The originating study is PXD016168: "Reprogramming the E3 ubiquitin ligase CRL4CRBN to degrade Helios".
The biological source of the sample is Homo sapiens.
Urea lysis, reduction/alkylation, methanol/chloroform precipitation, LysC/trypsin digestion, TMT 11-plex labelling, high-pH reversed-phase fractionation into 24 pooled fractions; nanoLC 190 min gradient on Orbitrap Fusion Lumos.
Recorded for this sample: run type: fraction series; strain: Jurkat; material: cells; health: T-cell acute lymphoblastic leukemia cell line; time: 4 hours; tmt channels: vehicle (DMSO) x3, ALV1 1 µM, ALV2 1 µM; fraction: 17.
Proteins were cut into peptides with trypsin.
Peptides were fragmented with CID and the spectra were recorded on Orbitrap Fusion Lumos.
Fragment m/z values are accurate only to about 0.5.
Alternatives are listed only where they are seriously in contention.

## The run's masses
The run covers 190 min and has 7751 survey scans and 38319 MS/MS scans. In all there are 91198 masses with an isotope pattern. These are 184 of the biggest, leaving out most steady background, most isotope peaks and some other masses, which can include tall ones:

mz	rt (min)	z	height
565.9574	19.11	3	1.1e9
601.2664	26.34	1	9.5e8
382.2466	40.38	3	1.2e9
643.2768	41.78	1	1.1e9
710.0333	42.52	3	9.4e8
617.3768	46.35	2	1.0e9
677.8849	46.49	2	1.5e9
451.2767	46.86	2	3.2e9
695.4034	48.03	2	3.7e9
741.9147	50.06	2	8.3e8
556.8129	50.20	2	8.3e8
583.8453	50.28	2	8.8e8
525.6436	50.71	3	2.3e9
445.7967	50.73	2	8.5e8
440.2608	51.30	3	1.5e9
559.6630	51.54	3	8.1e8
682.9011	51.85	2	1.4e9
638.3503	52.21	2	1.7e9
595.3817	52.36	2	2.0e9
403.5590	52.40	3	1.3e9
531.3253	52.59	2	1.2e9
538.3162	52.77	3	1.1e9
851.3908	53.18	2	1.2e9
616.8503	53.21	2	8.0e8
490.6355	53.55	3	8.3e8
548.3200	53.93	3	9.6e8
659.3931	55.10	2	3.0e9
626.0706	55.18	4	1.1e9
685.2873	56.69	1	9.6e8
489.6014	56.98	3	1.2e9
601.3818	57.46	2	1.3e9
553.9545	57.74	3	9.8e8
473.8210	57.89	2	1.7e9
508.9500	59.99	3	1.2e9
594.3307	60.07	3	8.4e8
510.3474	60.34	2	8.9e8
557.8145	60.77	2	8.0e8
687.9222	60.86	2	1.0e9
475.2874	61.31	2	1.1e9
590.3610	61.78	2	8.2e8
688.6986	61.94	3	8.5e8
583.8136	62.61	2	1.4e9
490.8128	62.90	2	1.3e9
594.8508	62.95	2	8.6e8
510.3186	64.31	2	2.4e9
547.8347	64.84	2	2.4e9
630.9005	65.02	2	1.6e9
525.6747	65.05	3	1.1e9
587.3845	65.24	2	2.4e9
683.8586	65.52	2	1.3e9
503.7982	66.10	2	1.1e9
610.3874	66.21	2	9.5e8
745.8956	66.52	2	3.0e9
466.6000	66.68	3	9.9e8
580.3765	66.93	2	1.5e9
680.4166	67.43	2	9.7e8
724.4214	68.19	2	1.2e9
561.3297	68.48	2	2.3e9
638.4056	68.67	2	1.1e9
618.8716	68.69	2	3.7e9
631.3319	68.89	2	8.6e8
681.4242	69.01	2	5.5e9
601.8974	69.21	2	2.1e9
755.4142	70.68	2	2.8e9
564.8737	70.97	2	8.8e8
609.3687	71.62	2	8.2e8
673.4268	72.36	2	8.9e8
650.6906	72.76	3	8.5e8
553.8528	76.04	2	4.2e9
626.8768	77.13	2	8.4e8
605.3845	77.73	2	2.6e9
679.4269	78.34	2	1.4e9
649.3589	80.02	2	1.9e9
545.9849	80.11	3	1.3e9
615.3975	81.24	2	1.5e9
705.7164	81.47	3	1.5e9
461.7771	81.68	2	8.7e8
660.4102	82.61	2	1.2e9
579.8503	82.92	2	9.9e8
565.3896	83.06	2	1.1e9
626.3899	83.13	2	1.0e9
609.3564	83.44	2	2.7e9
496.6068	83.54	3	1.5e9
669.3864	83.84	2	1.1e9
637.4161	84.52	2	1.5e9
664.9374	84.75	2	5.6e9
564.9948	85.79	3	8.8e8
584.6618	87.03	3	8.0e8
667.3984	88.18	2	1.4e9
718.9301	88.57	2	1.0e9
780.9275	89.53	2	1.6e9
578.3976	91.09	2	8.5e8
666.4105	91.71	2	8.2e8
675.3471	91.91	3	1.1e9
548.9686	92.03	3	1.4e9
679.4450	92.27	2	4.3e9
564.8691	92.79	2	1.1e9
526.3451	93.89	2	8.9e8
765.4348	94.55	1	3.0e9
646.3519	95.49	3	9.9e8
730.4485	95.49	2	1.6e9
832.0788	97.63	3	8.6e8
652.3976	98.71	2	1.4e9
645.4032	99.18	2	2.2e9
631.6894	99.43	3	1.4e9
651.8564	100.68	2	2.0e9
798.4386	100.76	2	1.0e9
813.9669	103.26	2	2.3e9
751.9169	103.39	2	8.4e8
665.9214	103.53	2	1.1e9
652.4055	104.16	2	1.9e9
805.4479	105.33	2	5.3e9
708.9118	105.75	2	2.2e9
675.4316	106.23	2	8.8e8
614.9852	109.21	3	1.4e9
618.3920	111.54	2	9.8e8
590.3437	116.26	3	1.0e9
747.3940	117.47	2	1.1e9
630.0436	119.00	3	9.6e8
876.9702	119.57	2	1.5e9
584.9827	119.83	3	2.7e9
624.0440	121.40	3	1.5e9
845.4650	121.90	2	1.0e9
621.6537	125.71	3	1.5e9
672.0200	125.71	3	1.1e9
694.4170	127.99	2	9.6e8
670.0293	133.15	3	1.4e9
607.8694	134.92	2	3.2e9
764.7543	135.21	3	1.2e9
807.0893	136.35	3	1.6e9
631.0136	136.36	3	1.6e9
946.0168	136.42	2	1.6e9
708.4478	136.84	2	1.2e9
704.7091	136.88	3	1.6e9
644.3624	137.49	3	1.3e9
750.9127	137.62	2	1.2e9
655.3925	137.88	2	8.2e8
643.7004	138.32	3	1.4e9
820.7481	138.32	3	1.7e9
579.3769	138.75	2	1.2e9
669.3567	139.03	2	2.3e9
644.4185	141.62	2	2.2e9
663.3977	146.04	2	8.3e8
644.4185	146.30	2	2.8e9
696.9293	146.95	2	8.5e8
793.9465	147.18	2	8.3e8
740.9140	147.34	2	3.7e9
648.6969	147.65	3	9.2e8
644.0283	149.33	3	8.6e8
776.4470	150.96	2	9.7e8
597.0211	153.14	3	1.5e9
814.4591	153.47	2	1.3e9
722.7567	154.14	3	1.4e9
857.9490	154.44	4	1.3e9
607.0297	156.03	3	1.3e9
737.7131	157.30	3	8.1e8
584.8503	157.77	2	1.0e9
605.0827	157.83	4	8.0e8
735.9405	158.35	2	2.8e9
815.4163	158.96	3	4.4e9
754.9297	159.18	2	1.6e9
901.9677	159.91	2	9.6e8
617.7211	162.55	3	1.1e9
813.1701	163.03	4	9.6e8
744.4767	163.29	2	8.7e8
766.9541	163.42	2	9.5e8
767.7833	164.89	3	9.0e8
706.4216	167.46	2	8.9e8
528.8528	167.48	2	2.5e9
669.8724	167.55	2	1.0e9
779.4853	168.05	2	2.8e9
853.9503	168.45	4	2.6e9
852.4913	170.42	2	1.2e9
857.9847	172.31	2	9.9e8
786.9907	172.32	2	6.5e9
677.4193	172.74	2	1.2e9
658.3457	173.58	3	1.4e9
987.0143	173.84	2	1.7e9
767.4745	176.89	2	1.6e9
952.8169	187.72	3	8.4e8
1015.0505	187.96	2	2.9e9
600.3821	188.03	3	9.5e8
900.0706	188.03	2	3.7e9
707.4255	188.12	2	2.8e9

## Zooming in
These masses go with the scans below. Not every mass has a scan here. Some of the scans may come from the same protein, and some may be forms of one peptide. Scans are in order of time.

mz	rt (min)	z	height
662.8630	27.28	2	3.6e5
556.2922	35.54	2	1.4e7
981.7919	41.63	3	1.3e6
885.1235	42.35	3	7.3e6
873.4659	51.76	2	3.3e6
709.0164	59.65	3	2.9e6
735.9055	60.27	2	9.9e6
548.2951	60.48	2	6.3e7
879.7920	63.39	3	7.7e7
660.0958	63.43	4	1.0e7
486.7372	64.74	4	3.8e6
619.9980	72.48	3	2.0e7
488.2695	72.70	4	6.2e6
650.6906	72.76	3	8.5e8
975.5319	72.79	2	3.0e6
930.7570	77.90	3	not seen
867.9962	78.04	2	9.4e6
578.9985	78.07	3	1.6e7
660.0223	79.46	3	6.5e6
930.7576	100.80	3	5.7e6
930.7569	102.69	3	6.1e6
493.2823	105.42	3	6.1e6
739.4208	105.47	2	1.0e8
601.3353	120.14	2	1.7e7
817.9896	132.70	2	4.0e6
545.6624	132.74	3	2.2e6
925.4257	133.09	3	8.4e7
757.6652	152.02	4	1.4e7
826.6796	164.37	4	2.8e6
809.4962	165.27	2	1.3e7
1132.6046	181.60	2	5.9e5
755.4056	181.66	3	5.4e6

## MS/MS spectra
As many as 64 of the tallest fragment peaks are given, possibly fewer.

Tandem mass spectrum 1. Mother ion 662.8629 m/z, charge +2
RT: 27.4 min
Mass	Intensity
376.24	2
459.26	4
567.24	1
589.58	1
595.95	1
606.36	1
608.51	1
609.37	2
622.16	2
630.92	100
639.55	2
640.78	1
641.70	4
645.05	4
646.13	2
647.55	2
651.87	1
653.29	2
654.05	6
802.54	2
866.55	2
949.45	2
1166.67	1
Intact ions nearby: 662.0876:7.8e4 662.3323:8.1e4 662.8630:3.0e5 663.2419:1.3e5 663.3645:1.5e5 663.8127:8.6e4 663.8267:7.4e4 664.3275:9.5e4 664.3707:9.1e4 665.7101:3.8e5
Annotated peaks:
mz,ion
376.24,y1
459.26,b2
654.05,parent-H2O^2
802.54,b5-H2O
866.55,y5
949.45,b6
Call: [TMT6plex]-NDM[Oxidation]LTEK[TMT6plex]
Posterior probability: 70%
Could also be: [TMT6plex]-TQMEETK[TMT6plex] (confidence 15%)
Another sequence also explains some of the peaks.

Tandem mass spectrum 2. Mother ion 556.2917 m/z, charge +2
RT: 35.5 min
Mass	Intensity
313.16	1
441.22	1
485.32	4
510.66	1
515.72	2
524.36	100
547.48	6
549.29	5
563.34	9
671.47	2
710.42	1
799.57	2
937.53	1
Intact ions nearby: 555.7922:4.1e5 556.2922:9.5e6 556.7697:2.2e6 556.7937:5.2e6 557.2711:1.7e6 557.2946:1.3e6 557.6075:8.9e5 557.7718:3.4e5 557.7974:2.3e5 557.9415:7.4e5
Annotated peaks:
mz,ion
547.48,parent-H2O^2
549.29,y4
563.34,b3
710.42,b4
937.53,b6
Call: [TMT6plex]-AFDM[Oxidation]INR
Posterior probability: 90%
Could also be: none close

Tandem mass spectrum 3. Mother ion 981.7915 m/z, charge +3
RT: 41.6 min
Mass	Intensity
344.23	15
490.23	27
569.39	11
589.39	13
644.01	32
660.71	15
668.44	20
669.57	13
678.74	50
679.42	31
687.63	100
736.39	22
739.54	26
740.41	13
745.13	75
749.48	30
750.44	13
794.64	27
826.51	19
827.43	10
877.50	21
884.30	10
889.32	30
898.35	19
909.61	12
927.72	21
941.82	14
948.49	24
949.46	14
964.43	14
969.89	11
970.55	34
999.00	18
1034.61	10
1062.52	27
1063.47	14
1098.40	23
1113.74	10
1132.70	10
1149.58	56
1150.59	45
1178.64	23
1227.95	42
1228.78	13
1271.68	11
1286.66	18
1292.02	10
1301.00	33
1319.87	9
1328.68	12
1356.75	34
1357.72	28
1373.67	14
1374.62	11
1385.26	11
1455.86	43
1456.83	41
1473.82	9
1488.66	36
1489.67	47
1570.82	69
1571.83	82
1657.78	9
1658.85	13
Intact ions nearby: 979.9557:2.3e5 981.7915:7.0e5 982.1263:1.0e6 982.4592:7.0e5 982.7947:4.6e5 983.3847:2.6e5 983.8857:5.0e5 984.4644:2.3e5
Annotated peaks:
mz,ion
344.23,b1
490.23,y4
569.39,b3
589.39,y5
644.01,y11^2
668.44,b4
687.63,y12^2
739.54,b5
740.41,b5 13C
745.13,y13^2
749.48,y6
750.44,y6 13C
794.64,y14^2
826.51,b6
827.43,b6 13C
877.50,y7
898.35,b14^2
909.61,b7-H2O
927.72,b7
941.82,b15^2
948.49,y8
949.46,y8 13C
1062.52,y9
1063.47,y9 13C
1098.40,b18^2
1113.74,b8
1149.58,y10
1150.59,y10 13C
1227.95,b20^2
1286.66,y11
1301.00,y23^2
1356.75,b10
1357.72,b10 13C
1373.67,y12
1374.62,y12 13C
1385.26,b23^2
1455.86,b11
1456.83,b11 13C
1488.66,y13
1570.82,b12
1571.83,b12 13C
1657.78,b13
Call: [TMT6plex]-NPQVASTWNEVN[Deamidated]SHSNAQC[Carbamidomethyl]VSNNR
Posterior probability: 85%
Could also be: [TMT6plex]-NPQVASTWN[Deamidated]EVNSHSNAQC[Carbamidomethyl]VSNNR (confidence 10%)
The doubt is over which residue is modified.

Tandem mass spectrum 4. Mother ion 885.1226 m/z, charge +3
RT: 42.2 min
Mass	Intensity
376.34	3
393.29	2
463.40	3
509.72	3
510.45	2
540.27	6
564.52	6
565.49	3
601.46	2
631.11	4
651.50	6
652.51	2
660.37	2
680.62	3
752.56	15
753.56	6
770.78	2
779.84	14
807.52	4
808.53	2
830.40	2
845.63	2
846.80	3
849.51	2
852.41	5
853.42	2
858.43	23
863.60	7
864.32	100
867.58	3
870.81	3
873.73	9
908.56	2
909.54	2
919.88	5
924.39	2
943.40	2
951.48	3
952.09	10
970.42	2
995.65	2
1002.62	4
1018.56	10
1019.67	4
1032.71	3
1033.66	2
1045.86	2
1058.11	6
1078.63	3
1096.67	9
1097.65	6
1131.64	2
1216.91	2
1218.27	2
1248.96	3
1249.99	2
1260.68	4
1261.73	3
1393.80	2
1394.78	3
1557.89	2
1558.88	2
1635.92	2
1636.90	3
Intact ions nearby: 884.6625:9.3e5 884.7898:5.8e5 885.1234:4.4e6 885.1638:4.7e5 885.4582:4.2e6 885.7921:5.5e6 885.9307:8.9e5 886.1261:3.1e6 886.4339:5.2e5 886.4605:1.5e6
Annotated peaks:
mz,ion
376.34,y1
393.29,b1
463.40,y2
540.27,b2
564.52,y3
565.49,y3 13C
651.50,y4
652.51,y4 13C
680.62,y10^2
752.56,y5
753.56,y5 13C
779.84,y12^2
807.52,b5
808.53,b5 13C
863.60,y6-H2O
864.32,y14-H2O^2
873.73,y14^2
908.56,b6
951.48,b15^2
995.65,b7
1018.56,y7
1019.67,y7 13C
1078.63,b8-H2O
1096.67,b8
1097.65,b8 13C
1260.68,y9
1261.73,y9 13C
1393.80,b11
1557.89,y12
1635.92,b13
Call: [TMT6plex]-YM[Oxidation]PAVTSTPTVNQHETSTSK[TMT6plex]
Posterior probability: 99%
Could also be: none close

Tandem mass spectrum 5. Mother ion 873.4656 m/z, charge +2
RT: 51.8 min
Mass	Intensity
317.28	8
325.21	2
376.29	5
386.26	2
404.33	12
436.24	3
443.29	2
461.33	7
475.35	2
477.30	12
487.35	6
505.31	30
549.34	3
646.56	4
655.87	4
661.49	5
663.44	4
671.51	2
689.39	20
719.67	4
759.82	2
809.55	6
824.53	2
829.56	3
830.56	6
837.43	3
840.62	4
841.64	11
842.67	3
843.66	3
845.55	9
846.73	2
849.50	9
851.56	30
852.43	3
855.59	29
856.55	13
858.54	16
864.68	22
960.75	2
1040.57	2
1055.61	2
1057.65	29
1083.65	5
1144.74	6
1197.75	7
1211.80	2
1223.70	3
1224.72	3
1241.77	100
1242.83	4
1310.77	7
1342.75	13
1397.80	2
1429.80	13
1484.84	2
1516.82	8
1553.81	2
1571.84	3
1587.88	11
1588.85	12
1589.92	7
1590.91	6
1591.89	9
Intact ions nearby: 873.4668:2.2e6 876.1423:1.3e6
Annotated peaks:
mz,ion
317.28,b1
376.29,a2
386.26,b2-H2O
404.33,b2
436.24,y4
477.30,a3
487.35,b3-H2O
505.31,b3
549.34,y5
661.49,a5
663.44,y6
671.51,b5-H2O
689.39,b5
845.55,a7
855.59,b7-H2O or y8-H2O
864.68,parent-H2O^2
1040.57,y10-NH3
1055.61,a9
1057.65,y10
1083.65,b9
1144.74,y11
1197.75,b10
1223.70,y12-H2O
1241.77,y12
1242.83,y12 13C
1310.77,b11
1342.75,y13
1397.80,b12
1429.80,y14
1484.84,b13
1553.81,b14-H2O
1571.84,b14
Call: [TMT6plex]-SSTPSPSPLNLSSSR
Posterior probability: 99%
Could also be: none close

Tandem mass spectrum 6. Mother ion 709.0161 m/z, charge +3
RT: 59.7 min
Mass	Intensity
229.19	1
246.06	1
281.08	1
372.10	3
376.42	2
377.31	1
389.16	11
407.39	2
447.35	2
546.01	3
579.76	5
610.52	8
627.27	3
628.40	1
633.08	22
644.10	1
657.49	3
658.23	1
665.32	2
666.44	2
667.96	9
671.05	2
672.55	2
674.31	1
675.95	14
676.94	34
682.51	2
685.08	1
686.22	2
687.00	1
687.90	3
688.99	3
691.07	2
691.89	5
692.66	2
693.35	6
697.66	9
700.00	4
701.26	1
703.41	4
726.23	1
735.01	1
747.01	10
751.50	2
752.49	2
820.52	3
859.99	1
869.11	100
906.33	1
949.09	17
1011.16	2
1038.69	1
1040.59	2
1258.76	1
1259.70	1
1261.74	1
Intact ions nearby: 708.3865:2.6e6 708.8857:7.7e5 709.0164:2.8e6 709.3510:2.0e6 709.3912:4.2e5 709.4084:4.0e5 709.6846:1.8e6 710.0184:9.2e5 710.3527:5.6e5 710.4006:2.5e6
Annotated peaks:
mz,ion
372.10,b3-NH3
389.16,b3
546.01,y7^2
579.76,y13^3
610.52,y8^2
633.08,b5 or y14^3
657.49,y4
667.96,y9^2
671.05,y15^3
747.01,y11^2
820.52,y12^2
869.11,y13^2
949.09,y14^2
Call: NNC[Carbamidomethyl]PFSADENYRPLAK[TMT6plex]
Posterior probability: 99%
Could also be: none close

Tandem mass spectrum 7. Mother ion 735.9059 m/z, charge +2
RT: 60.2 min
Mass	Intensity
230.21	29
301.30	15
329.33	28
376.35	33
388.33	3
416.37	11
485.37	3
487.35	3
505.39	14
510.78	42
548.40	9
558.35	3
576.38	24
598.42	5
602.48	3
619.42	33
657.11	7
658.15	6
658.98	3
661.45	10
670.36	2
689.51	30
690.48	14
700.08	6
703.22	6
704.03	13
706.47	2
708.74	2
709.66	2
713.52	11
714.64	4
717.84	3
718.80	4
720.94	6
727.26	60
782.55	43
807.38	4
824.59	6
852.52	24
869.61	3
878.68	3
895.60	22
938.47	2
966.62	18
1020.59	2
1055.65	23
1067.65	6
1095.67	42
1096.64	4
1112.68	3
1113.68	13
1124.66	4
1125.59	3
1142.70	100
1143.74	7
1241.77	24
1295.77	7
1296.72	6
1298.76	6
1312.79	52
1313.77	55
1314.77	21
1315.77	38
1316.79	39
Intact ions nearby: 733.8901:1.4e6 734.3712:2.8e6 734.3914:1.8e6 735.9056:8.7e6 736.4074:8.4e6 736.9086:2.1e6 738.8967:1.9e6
Annotated peaks:
mz,ion
301.30,a1
329.33,b1
376.35,y1
388.33,a2
416.37,b2
487.35,y2-H2O
505.39,y2
548.40,a3
558.35,b3-H2O
576.38,b3
602.48,y3-NH3
619.42,y3
661.45,a4
689.51,b4
690.48,b4 13C
727.26,parent-H2O^2
782.55,y4
824.59,a5
852.52,b5
895.60,y5
966.62,b6
1055.65,y6
1067.65,a7
1095.67,b7
1096.64,b7 13C
1124.66,y7-H2O
1142.70,y7
1143.74,y7 13C
Call: [TMT6plex]-VSC[Carbamidomethyl]LYNEK[TMT6plex]
Posterior probability: 99%
Could also be: none close

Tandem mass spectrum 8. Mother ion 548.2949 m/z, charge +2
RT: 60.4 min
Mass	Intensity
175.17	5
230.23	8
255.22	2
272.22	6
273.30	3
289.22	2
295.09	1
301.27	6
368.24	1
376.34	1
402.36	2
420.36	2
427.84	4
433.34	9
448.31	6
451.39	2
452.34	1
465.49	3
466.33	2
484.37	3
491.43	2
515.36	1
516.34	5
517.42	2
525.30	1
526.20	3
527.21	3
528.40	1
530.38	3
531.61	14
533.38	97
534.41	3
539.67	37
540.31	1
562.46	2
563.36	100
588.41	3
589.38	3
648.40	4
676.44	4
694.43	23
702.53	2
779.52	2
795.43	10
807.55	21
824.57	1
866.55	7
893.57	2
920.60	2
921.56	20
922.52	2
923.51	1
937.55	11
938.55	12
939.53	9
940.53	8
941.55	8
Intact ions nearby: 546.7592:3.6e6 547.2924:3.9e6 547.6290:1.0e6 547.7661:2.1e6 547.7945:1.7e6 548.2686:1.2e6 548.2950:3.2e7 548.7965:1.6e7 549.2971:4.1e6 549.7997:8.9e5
Relative to scan 2, this peptide measures about 15.99 Da lighter. Recurring here: that scan's b3. Shifted by that mass: that scan's b4 to 694.43, b6 to 921.56, y4 to 533.38.
Annotated peaks:
mz,ion
175.17,y1
272.22,y2-NH3
289.22,y2
301.27,b1
448.31,b2
516.34,y4-NH3
517.42,y4-NH3 13C
533.38,y4
534.41,y4 13C
539.67,parent-H2O^2
563.36,b3
648.40,y5
676.44,b4-H2O
694.43,b4
779.52,a5
795.43,y6
807.55,b5
893.57,a6
921.56,b6
922.52,b6 13C
Call: [TMT6plex]-AFDMINR
Posterior probability: 99%
Could also be: none close

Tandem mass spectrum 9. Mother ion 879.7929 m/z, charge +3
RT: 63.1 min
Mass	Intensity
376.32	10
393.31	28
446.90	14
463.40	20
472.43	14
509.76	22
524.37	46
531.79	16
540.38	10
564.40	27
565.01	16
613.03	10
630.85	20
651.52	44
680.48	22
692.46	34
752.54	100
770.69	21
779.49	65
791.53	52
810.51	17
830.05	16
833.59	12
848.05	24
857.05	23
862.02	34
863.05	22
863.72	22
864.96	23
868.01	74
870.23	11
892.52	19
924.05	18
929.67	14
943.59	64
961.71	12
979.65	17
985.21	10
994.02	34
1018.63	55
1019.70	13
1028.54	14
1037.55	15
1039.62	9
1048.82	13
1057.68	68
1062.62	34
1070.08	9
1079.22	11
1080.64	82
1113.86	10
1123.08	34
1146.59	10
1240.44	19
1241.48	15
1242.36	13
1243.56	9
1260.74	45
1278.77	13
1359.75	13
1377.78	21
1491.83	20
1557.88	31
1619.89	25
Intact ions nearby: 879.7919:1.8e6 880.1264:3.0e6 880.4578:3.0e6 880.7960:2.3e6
Against scan 4, the neutral mass is about 15.99 Da lighter. Recurring here: that scan's y2, y3, y4, y5, y7, y9, y12 and y12^2. Shifted by that mass: scan 4's b2 to 524.37, b5 to 791.53, b6 to 892.52, b7 to 979.65, b8 to 1080.64.
Annotated peaks:
mz,ion
376.32,y1
393.31,b1
463.40,y2
524.37,b2
564.40,y3
630.85,y9^2 or b10-H2O^2
651.52,y4
680.48,y10^2 or b11-H2O^2
692.46,b4
752.54,y5
779.49,y12^2
791.53,b5
810.51,b13^2
830.05,y13^2
870.23,b14-H2O^2
892.52,b6
924.05,y15^2
943.59,b15^2
979.65,b7
985.21,b16-H2O^2
994.02,b16^2
1018.63,y7
1019.70,y7 13C
1028.54,b17-H2O^2
1037.55,b17^2
1048.82,y18-H2O^2
1057.68,y18^2
1062.62,b8-H2O
1079.22,b18-H2O^2
1080.64,b8
1123.08,y19^2
1146.59,y8
1260.74,y9
1278.77,b10
1359.75,y10
1377.78,b11
1491.83,b12
1557.88,y12
1619.89,b13
Call: [TMT6plex]-YMPAVTSTPTVNQHETSTSK[TMT6plex]
Posterior probability: 99%
Could also be: none close

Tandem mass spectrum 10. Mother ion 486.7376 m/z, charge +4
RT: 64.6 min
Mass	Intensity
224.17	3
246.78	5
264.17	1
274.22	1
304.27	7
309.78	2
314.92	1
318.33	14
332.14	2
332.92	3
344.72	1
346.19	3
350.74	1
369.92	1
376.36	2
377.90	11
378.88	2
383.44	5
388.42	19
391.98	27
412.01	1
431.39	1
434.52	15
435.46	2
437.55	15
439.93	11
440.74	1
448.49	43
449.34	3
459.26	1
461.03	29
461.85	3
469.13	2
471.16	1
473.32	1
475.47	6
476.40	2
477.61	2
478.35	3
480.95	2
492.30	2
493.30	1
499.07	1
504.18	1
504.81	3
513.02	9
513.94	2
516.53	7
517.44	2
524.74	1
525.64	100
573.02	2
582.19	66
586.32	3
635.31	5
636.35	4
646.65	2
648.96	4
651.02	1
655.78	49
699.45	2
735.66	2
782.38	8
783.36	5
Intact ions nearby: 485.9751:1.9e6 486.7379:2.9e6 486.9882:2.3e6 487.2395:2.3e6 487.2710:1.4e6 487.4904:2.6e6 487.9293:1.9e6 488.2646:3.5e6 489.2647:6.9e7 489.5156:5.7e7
Annotated peaks:
mz,ion
318.33,b5^2
376.36,y1
388.42,y7^3
391.98,b6^2
437.55,y8^3
448.49,b7^2
461.03,y5^2
475.47,b4
476.40,b4 13C
513.02,b8^2
525.64,y6^2
582.19,y7^2
635.31,b5
655.78,y8^2
782.38,b6
783.36,b6 13C
Call: NRGFC[Carbamidomethyl]FLEYEDHK[TMT6plex]
Posterior probability: 99%
Could also be: none close

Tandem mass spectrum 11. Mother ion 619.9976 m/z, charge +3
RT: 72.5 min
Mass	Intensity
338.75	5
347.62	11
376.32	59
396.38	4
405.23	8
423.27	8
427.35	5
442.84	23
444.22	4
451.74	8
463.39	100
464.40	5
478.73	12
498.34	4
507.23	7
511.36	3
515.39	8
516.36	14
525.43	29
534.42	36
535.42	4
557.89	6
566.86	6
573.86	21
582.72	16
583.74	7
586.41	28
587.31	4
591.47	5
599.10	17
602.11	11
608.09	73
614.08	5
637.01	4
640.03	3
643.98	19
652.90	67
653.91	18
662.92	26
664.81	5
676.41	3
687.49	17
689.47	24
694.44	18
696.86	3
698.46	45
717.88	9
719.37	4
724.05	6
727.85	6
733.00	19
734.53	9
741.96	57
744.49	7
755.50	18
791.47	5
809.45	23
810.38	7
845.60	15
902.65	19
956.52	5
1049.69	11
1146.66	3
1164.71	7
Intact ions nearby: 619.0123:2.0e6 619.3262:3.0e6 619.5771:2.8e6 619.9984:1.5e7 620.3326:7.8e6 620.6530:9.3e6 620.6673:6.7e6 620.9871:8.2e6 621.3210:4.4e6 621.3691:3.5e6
Annotated peaks:
mz,ion
376.32,y1
405.23,y5^2
423.27,b7^2
442.84,b8-H2O^2
444.22,b2
451.74,b8^2
463.39,y2
464.40,y2 13C
478.73,y6^2
507.23,y7^2
515.39,b3
516.36,y3-H2O or b9-H2O^2
525.43,b9^2
534.42,y3
535.42,y3 13C
557.89,y8^2
573.86,b10-H2O^2
582.72,b10^2
586.41,b4 or y9^2
637.01,y10^2
662.92,b11^2
676.41,y4-H2O
687.49,b5
689.47,b12-H2O^2
694.44,y4
698.46,b12^2
733.00,b13-H2O^2
741.96,b13^2
744.49,b6
755.50,y13-H2O^2
791.47,y5-H2O
809.45,y5
810.38,y5 13C
845.60,b7
902.65,b8
956.52,y6
1049.69,b9
1146.66,b10-H2O
1164.71,b10
Call: [TMT6plex]-TLAATGTGFDC[Carbamidomethyl]ASK[TMT6plex]
Posterior probability: 99%
Could also be: none close

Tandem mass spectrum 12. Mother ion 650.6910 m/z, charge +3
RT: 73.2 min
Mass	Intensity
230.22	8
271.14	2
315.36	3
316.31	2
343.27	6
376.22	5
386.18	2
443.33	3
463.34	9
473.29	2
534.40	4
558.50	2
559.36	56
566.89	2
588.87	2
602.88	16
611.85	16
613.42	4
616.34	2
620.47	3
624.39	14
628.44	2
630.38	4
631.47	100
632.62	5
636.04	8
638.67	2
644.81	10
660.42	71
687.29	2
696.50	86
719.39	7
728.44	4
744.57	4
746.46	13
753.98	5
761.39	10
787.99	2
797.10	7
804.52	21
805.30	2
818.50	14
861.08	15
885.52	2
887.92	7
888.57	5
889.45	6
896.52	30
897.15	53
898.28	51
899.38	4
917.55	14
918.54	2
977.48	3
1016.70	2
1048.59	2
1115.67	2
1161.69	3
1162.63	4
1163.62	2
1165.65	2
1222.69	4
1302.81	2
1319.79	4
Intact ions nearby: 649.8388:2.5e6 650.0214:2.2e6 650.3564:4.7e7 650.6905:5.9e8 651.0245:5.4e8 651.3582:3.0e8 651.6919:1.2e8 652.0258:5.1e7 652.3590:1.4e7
Annotated peaks:
mz,ion
315.36,a1
343.27,b1
376.22,y1
463.34,y2
534.40,y3
559.36,b3
566.89,y8^2
602.88,b8^2
613.42,y4-H2O
616.34,y9^2
631.47,y4
632.62,y4 13C
644.81,parent-H2O^3
660.42,b9^2
696.50,y10^2
719.39,b4
728.44,y5-H2O
744.57,b11^2
746.46,y5
753.98,y11^2
787.99,b12^2
804.52,y12^2
818.50,b5
885.52,y6-NH3
917.55,b6
918.54,b6 13C
1048.59,b7
1319.79,b9
Call: [TMT6plex]-LTDC[Carbamidomethyl]VVMRDPASK[TMT6plex]
Posterior probability: 99%
Could also be: none close

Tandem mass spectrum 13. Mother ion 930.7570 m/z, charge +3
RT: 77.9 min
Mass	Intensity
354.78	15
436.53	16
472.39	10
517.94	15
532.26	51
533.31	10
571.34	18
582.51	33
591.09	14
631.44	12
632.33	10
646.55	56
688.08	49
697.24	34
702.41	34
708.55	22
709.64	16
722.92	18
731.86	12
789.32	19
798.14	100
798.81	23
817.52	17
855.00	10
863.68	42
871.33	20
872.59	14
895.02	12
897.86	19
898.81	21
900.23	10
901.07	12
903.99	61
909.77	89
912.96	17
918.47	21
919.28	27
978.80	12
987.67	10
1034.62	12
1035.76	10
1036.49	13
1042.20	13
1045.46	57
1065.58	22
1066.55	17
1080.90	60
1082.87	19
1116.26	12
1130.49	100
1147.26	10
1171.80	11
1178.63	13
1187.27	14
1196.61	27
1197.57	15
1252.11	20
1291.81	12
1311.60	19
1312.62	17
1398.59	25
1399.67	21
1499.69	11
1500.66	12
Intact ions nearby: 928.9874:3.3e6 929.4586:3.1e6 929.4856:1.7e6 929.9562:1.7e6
Annotated peaks:
mz,ion
354.78,b4^2
436.53,b5^2
472.39,b2
517.94,b6^2
532.26,y4
533.31,y4 13C
571.34,b3
582.51,b7^2
631.44,y5
646.55,b8^2
697.24,b9^2
702.41,y6
708.55,b4
798.14,b11^2
817.52,y7
863.68,b12^2
918.47,y8
987.67,b14^2
1034.62,b6
1035.76,b6 13C
1042.20,y17^2
1065.58,y9
1066.55,y9 13C
1080.90,b16^2
1130.49,b17^2
1187.27,b18^2
1196.61,y10
1197.57,y10 13C
1291.81,b8
1311.60,y11
1312.62,y11 13C
1398.59,y12
1399.67,y12 13C
1499.69,y13
1500.66,y13 13C
Call: [TMT6plex]-ELVHYYEQTSDMM[Oxidation]TDAVNENR
Posterior probability: 98%
Could also be: none close

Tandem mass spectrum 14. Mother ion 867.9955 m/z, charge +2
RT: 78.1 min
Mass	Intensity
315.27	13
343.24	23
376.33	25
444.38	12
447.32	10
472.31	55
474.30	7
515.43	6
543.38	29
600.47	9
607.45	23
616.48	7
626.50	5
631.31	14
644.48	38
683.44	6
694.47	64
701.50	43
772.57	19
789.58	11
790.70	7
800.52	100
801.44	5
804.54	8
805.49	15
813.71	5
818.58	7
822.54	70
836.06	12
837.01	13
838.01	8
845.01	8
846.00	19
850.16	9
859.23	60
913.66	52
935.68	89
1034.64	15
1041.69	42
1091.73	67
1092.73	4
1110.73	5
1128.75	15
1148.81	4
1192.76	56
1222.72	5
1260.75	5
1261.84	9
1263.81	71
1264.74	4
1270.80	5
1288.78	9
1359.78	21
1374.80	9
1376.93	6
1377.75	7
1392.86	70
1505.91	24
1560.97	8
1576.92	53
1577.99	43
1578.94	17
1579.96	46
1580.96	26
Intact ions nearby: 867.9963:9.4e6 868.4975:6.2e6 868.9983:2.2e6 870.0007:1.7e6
Annotated peaks:
mz,ion
315.27,a1
343.24,b1
376.33,y1
444.38,a2
447.32,y2
472.31,b2
515.43,a3
543.38,b3
607.45,y3
616.48,a4
626.50,b4-H2O
644.48,b4
683.44,b5-H2O
694.47,y4
701.50,b5
772.57,a6
800.52,b6
801.44,b6 13C
804.54,y5-H2O
805.49,y5-NH3
822.54,y5
859.23,parent-H2O^2
913.66,b7
935.68,y6
1034.64,y7
1041.69,b8
1091.73,y8
1092.73,y8 13C
1110.73,b9-H2O
1128.75,b9
1192.76,y9
1260.75,a10
1263.81,y10
1264.74,y10 13C
1270.80,b10-H2O
1288.78,b10
1359.78,b11
1374.80,y11-H2O
1392.86,y11
Call: [TMT6plex]-IEATGVIQSC[Carbamidomethyl]AK[TMT6plex]
Posterior probability: 99%
Could also be: none close

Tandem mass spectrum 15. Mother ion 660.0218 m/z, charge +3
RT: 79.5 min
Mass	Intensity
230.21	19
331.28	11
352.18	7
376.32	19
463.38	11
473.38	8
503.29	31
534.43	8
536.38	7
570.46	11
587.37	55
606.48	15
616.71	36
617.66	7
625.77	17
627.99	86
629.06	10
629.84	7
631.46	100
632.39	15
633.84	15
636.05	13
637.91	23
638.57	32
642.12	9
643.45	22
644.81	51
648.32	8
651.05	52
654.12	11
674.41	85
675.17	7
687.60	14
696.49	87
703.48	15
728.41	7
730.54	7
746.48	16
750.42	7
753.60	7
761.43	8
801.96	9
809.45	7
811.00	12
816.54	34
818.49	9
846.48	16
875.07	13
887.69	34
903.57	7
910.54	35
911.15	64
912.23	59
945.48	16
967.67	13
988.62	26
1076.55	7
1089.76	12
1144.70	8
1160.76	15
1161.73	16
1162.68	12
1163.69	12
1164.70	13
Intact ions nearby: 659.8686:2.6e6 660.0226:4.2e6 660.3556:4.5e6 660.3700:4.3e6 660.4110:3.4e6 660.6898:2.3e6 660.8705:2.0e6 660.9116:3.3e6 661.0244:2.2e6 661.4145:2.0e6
Against scan 12, this peptide measures about 27.99 Da heavier. Shared peaks include scan 12's y1, y2, y3, y4, y5 and y10^2. Moved by the same mass, divided by the ion's charge: that scan's b3 to 587.37, b5 to 846.48, b6 to 945.48, b7 to 1076.55, b9^2 to 674.41.
Annotated peaks:
mz,ion
376.32,y1
463.38,y2
473.38,b6^2
503.29,y11^3
534.43,y3
587.37,b3
616.71,y9^2 or b8^2
631.46,y4
632.39,y4 13C
654.12,parent-H2O^3
674.41,b9^2
687.60,y10-H2O^2
696.49,y10^2
728.41,y5-H2O
746.48,y5
801.96,b12^2
809.45,y12-H2O^2
818.49,y12^2 or a5
846.48,b5
945.48,b6
1076.55,b7
Call: [TMT6plex]-LT[Formyl]DC[Carbamidomethyl]VVMRDPASK[TMT6plex]
Posterior probability: 90%
Could also be: none close

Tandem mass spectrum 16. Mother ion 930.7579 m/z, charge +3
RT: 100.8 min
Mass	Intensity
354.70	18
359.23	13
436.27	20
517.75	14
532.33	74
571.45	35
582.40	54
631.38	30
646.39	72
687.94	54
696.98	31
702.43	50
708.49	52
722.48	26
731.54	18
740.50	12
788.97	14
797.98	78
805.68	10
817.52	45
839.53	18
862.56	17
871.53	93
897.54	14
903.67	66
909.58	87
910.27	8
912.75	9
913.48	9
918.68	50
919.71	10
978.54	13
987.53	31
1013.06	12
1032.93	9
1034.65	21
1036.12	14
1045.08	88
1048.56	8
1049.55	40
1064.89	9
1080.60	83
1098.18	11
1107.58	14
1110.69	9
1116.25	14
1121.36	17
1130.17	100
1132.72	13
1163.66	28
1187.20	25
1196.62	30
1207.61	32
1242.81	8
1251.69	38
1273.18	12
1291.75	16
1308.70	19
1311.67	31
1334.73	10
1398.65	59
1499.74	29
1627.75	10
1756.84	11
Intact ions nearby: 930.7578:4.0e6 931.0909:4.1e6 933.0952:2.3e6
Same precursor as scan 13, but 23 min later. A modification may sit on another residue here, which would move the fragments between the two sites. Shared peaks include that scan's y5, y6, y7, y8, y10, y11, y12 and y13.
Annotated peaks:
mz,ion
354.70,b4^2
359.23,b1
436.27,b5^2
517.75,b6^2
532.33,y4
571.45,b3
582.40,b7^2
631.38,y5
646.39,b8^2
696.98,b9^2
702.43,y6
708.49,b4
731.54,b10-H2O^2
740.50,b10^2
788.97,b11-H2O^2
797.98,b11^2
817.52,y7
862.56,b12-H2O^2
871.53,b5 or b12^2
918.68,y8
919.71,y8 13C
978.54,b14-H2O^2
987.53,b14^2
1034.65,b6
1036.12,b15-H2O^2
1045.08,b15^2
1049.55,y9
1080.60,b16^2
1110.69,y18^2
1130.17,b17^2
1163.66,b7
1187.20,b18^2
1196.62,y10
1242.81,b19-H2O^2
1251.69,b19^2
1291.75,b8
1308.70,b20^2
1311.67,y11
1398.65,y12
1499.74,y13
1627.75,y14
1756.84,y15
Call: [TMT6plex]-ELVHYYEQTSDM[Oxidation]MTDAVNENR
Posterior probability: 80%
Could also be: [TMT6plex]-ELVHYYEQTSDMM[Oxidation]TDAVNENR (confidence 15%)
The doubt is over which residue is modified.

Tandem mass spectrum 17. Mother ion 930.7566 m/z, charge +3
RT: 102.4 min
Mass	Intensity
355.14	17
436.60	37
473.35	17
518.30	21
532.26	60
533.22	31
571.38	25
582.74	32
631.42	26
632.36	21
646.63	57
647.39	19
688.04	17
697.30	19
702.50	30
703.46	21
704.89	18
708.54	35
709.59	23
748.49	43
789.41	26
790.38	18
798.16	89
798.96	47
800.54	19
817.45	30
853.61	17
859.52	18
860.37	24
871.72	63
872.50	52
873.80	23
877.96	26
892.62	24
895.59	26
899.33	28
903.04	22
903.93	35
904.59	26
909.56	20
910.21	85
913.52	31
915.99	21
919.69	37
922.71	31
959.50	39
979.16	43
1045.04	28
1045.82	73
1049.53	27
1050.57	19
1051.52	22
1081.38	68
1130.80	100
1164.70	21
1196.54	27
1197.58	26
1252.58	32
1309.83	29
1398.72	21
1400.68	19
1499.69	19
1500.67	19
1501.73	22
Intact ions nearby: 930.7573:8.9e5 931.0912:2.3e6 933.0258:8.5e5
Same precursor as scan 13, but 25 min later. A modification may sit on another residue here, which would move the fragments between the two sites. Shared peaks include scan 13's b11^2, y4, y5, y6, y7, y10, y12 and y13.
Annotated peaks:
mz,ion
355.14,b4^2
436.60,b5^2
532.26,y4
571.38,b3
582.74,b7^2
631.42,y5
646.63,b8^2
702.50,y6
708.54,b4
798.16,b11^2
800.54,y7-NH3
817.45,y7
853.61,b5-H2O
871.72,b12^2 or b5
1045.04,b15^2
1049.53,y9
1050.57,y9 13C
1196.54,y10
1398.72,y12
1499.69,y13
1500.67,y13 13C
Call: [TMT6plex]-ELVHYYEQTSDM[Oxidation]MTDAVNENR
Posterior probability: 75%
Could also be: [TMT6plex]-ELVHYYEQTSDMM[Oxidation]TDAVNENR (confidence 20%)
The doubt is over which residue is modified.

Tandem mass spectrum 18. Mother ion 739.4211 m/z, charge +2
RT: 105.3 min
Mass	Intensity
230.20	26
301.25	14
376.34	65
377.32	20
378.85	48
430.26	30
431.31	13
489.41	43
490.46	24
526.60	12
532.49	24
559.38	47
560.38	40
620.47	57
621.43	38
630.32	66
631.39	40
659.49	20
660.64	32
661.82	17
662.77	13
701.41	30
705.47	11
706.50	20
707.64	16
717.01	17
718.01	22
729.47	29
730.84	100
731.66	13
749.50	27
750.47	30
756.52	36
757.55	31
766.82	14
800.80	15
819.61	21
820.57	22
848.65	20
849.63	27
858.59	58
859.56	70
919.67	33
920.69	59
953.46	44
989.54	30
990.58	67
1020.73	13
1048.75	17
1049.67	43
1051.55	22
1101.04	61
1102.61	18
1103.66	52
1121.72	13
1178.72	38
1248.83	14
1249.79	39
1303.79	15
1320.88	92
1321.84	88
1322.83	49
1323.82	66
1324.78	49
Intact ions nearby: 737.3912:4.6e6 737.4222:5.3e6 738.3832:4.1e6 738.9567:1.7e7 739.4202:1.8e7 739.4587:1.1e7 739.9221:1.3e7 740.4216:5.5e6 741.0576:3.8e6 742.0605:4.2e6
Annotated peaks:
mz,ion
301.25,b1
376.34,y1
377.32,y1 13C
430.26,b2
489.41,y2
559.38,b3
620.47,y3
630.32,b4
729.47,b5
730.84,parent-H2O^2
749.50,y4
848.65,y5
858.59,b6
919.67,y6
989.54,b7
1048.75,y7
1102.61,b8
Call: [TMT6plex]-AEEAVEMLK[TMT6plex]
Posterior probability: 99%
Could also be: none close

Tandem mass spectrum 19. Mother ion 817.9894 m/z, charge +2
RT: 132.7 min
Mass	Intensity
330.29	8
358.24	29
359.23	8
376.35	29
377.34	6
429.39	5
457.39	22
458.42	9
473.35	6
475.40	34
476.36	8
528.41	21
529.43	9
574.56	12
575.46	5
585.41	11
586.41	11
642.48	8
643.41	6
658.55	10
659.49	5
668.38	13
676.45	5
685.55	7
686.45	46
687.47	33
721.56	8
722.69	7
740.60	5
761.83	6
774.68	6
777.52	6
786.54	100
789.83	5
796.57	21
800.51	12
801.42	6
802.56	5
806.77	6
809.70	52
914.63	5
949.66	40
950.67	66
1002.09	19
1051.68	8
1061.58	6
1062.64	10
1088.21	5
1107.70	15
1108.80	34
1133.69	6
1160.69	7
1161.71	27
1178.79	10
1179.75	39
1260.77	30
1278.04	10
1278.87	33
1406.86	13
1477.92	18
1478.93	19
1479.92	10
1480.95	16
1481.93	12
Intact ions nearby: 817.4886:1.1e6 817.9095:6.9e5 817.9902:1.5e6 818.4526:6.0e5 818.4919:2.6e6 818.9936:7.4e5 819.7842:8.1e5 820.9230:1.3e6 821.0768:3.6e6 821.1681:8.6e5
Annotated peaks:
mz,ion
330.29,a1
358.24,b1
376.35,y1
377.34,y1 13C
429.39,a2
457.39,b2
475.40,y2
476.36,y2 13C
528.41,b3
529.43,b3 13C
574.56,y3
575.46,y3 13C
585.41,b4
668.38,b5-H2O
686.45,b5
721.56,y4
914.63,b7
949.66,y6
1061.58,b8
1107.70,y8
1161.71,y9-NH3
1178.79,y9
1260.77,y10-NH3
Call: [TMT6plex]-QVAGTPMFVVK[TMT6plex]
Posterior probability: 99%
Could also be: none close

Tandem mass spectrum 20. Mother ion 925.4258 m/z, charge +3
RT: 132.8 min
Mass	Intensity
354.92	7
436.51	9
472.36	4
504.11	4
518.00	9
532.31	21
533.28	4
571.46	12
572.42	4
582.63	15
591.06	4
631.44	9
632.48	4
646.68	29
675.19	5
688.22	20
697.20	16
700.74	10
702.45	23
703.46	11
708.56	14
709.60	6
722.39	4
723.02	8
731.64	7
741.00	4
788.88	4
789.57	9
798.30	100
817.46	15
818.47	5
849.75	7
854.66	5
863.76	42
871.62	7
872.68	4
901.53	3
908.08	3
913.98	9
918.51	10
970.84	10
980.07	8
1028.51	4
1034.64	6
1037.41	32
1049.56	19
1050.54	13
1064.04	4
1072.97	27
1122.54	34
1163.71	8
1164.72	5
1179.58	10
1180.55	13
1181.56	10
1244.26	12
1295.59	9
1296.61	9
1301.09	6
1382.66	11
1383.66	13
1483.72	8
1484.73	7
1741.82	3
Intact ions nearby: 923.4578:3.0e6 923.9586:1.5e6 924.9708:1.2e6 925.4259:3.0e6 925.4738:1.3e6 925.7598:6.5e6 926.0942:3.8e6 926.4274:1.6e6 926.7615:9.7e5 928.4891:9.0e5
Compared with scan 13, this peptide measures about 15.99 Da lighter. Recurring here: scan 13's b9^2, b11^2, b12^2, y4, y5, y6, y7 and y8. Shifted by that mass, divided by the ion's charge: that scan's b16^2 to 1072.97, y9 to 1049.56, y10 to 1180.55, y11 to 1295.59, y12 to 1382.66.
Annotated peaks:
mz,ion
354.92,b4^2
436.51,b5^2
472.36,b2
518.00,b6^2
532.31,y4
533.28,y4 13C
571.46,b3
572.42,b3 13C
582.63,b7^2
591.06,y10^2
631.44,y5
632.48,y5 13C
646.68,b8^2
697.20,b9^2
702.45,y6
703.46,y6 13C
708.56,b4
709.60,b4 13C
731.64,b10-H2O^2
788.88,b11-H2O^2
798.30,b11^2
817.46,y7
818.47,y7 13C
863.76,b12^2
871.62,b5
872.68,b5 13C
901.53,y8-NH3
918.51,y8
1034.64,b6
1037.41,b15^2
1049.56,y9
1050.54,y9 13C
1072.97,b16^2
1163.71,b7
1164.72,b7 13C
1180.55,y10
1181.56,y10 13C
1295.59,y11
1296.61,y11 13C
1382.66,y12
1483.72,y13
1484.73,y13 13C
Call: [TMT6plex]-ELVHYYEQTSDMMTDAVNENR
Posterior probability: 99%
Could also be: none close

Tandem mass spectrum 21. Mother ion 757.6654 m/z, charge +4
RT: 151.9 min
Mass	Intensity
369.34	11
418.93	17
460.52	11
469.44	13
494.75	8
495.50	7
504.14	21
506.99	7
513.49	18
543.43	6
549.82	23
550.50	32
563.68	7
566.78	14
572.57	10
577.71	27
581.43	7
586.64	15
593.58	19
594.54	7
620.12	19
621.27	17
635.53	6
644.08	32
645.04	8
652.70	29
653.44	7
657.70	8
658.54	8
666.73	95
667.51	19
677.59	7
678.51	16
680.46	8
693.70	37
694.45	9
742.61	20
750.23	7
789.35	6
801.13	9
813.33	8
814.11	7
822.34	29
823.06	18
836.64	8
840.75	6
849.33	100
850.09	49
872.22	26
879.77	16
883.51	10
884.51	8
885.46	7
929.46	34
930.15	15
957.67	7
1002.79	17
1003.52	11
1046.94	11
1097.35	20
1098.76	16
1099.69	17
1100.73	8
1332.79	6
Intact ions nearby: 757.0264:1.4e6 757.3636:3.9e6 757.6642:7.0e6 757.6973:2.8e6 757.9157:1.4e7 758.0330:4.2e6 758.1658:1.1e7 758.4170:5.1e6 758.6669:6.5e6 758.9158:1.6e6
Annotated peaks:
mz,ion
369.34,b5^2
418.93,b6^2
469.44,b7^2
513.49,y2
543.43,b3
549.82,y7^2
586.64,b9^2
593.58,y8^2
644.08,y9^2
666.73,b10^2
680.46,b4
693.70,y10^2
750.23,y11^2
822.34,b13^2
836.64,b6
849.33,y13^2
929.46,y14^2
1002.79,y15^2
1098.76,y7
Call: [TMT6plex]-ILSHGVTSFC[Carbamidomethyl]PTLVTSPPEVYHK[TMT6plex]
Posterior probability: 99%
Could also be: none close

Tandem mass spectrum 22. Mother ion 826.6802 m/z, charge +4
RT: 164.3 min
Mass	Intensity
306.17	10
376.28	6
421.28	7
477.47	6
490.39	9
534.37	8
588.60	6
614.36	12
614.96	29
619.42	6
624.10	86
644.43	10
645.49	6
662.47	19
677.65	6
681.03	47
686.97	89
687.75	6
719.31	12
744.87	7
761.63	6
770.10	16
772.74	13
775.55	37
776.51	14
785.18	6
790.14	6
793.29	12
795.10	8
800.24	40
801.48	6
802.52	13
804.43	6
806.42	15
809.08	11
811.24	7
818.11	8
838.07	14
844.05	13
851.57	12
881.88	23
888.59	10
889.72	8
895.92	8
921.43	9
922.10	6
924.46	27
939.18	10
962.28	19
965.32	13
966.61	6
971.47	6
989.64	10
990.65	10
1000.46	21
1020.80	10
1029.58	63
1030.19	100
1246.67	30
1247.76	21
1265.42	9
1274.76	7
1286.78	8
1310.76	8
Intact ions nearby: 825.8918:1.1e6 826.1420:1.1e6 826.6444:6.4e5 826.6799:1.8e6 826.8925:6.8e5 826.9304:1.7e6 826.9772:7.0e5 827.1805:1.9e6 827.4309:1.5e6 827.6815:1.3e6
Annotated peaks:
mz,ion
306.17,y2
421.28,y3
490.39,b2-NH3
534.37,y4
624.10,y10^2
644.43,b3
662.47,y5
686.97,b13^3
719.31,b14^3
772.74,b15^3
775.55,y6
776.51,y6 13C
785.18,b9^2
806.42,b16^3 or y18-H2O^3
844.05,b17^3 or y19-H2O^3
881.88,b18^3 or y20-H2O^3
888.59,y7
921.43,b11^2
924.46,b19^3
962.28,b20^3
965.32,b12^2
989.64,y8
990.65,y16^2
1000.46,b21^3
1020.80,b13-H2O^2
1029.58,b13^2
1246.67,y10
1247.76,y10 13C
1265.42,b17^2 or y19-H2O^2
Call: [TMT6plex]-YNHILK[TMT6plex]PEDC[Carbamidomethyl]LSEPC[Carbamidomethyl]TILQLDMR
Posterior probability: 99%
Could also be: none close

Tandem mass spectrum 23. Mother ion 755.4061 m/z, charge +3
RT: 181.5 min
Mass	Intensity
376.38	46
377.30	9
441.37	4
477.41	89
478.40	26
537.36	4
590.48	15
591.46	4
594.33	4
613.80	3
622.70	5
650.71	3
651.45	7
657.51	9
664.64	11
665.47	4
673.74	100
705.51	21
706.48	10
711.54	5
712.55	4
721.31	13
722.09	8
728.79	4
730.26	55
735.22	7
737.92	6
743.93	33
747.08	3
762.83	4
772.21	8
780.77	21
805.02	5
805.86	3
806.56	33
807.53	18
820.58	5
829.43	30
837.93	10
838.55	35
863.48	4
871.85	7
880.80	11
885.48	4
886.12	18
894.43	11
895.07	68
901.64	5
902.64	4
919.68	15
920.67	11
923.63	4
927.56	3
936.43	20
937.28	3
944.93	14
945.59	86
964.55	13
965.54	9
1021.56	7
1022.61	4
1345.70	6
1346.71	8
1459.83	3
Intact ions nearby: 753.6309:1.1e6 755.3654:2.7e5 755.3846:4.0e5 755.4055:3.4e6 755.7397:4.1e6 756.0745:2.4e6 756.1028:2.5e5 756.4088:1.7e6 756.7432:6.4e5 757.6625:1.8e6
Annotated peaks:
mz,ion
376.38,y1
377.30,y1 13C
477.41,y2
478.40,y2 13C
537.36,b2
590.48,y3
591.46,y3 13C
594.33,b3
622.70,y9^2
664.64,b11-H2O^2
673.74,b11^2
705.51,y4
706.48,y4 13C
730.26,y12^2 or b12^2
780.77,b13^2
806.56,y5
807.53,y5 13C
837.93,b14^2
863.48,b6
885.48,b15-H2O^2
894.43,b15^2
901.64,y6-H2O
919.68,y6
920.67,y6 13C
944.93,b16^2
964.55,b7
965.54,b7 13C
1021.56,b8
1022.61,b8 13C
1345.70,b11
Call: [TMT6plex]-C[Carbamidomethyl]FGPDGTGPNILTDITK[TMT6plex]
Posterior probability: 99%
Could also be: none close

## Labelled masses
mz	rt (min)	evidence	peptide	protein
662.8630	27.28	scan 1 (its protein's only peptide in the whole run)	[TMT6plex]-NDM[Oxidation]LTEK[TMT6plex] (uncertain)	OMA1, if the peptide is right (rests on one peptide)
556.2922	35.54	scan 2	[TMT6plex]-AFDM[Oxidation]INR	CPVL
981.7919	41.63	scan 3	[TMT6plex]-NPQVASTWNEVN[Deamidated]SHSNAQC[Carbamidomethyl]VSNNR (site uncertain)	PCM1
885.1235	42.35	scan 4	[TMT6plex]-YM[Oxidation]PAVTSTPTVNQHETSTSK[TMT6plex]	PCM1
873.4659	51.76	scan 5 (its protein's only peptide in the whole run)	[TMT6plex]-SSTPSPSPLNLSSSR	ZEB1 (rests on one peptide)
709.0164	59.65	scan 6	NNC[Carbamidomethyl]PFSADENYRPLAK[TMT6plex]	PCM1
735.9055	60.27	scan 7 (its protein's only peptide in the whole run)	[TMT6plex]-VSC[Carbamidomethyl]LYNEK[TMT6plex]	RADX (rests on one peptide)
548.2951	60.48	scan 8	[TMT6plex]-AFDMINR	CPVL
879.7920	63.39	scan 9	[TMT6plex]-YMPAVTSTPTVNQHETSTSK[TMT6plex]	PCM1
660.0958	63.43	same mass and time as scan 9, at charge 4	[TMT6plex]-YMPAVTSTPTVNQHETSTSK[TMT6plex]	PCM1
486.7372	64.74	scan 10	NRGFC[Carbamidomethyl]FLEYEDHK[TMT6plex]	HNRNPR (or a close relative)
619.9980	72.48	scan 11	[TMT6plex]-TLAATGTGFDC[Carbamidomethyl]ASK[TMT6plex]	ODC1
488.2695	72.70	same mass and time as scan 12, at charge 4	[TMT6plex]-LTDC[Carbamidomethyl]VVMRDPASK[TMT6plex]	HNRNPA2B1
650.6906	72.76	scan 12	[TMT6plex]-LTDC[Carbamidomethyl]VVMRDPASK[TMT6plex]	HNRNPA2B1
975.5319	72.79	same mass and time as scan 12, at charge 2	[TMT6plex]-LTDC[Carbamidomethyl]VVMRDPASK[TMT6plex]	HNRNPA2B1
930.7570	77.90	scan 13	[TMT6plex]-ELVHYYEQTSDMM[Oxidation]TDAVNENR	PCM1
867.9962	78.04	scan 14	[TMT6plex]-IEATGVIQSC[Carbamidomethyl]AK[TMT6plex]	PCM1
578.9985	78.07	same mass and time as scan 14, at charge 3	[TMT6plex]-IEATGVIQSC[Carbamidomethyl]AK[TMT6plex]	PCM1
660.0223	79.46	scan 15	[TMT6plex]-LT[Formyl]DC[Carbamidomethyl]VVMRDPASK[TMT6plex]	HNRNPA2B1
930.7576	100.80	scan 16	[TMT6plex]-ELVHYYEQTSDM[Oxidation]MTDAVNENR (site uncertain)	PCM1
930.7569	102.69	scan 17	[TMT6plex]-ELVHYYEQTSDM[Oxidation]MTDAVNENR (site uncertain)	PCM1
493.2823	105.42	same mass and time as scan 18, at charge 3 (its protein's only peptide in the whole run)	[TMT6plex]-AEEAVEMLK[TMT6plex]	ADAT2 (rests on one peptide)
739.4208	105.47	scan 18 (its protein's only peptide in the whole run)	[TMT6plex]-AEEAVEMLK[TMT6plex]	ADAT2 (rests on one peptide)
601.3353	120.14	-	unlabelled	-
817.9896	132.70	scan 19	[TMT6plex]-QVAGTPMFVVK[TMT6plex]	EEF2
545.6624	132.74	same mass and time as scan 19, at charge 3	[TMT6plex]-QVAGTPMFVVK[TMT6plex]	EEF2
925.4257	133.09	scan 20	[TMT6plex]-ELVHYYEQTSDMMTDAVNENR	PCM1
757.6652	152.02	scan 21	[TMT6plex]-ILSHGVTSFC[Carbamidomethyl]PTLVTSPPEVYHK[TMT6plex]	AMDHD2
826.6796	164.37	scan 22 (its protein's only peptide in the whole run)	[TMT6plex]-YNHILK[TMT6plex]PEDC[Carbamidomethyl]LSEPC[Carbamidomethyl]TILQLDMR	PRMT2 (rests on one peptide)
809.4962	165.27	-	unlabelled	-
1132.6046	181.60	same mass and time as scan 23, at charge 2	[TMT6plex]-C[Carbamidomethyl]FGPDGTGPNILTDITK[TMT6plex]	EEF2
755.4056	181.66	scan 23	[TMT6plex]-C[Carbamidomethyl]FGPDGTGPNILTDITK[TMT6plex]	EEF2

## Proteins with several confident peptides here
- Scans 3, 4, 6, 9, 13, 14, 16, 17 and 20: 5 peptides of Pericentriolar material 1 protein (PCM1, Q15154). These scans cover residues 505-525, 550-573, 788-807, 955-970 and 1708-1719 of its 2024 residues.
- Scans 19 and 23: 2 peptides of Elongation factor 2 (EEF2, P13639). These scans cover residues 651-667 and 775-785 of its 858 residues.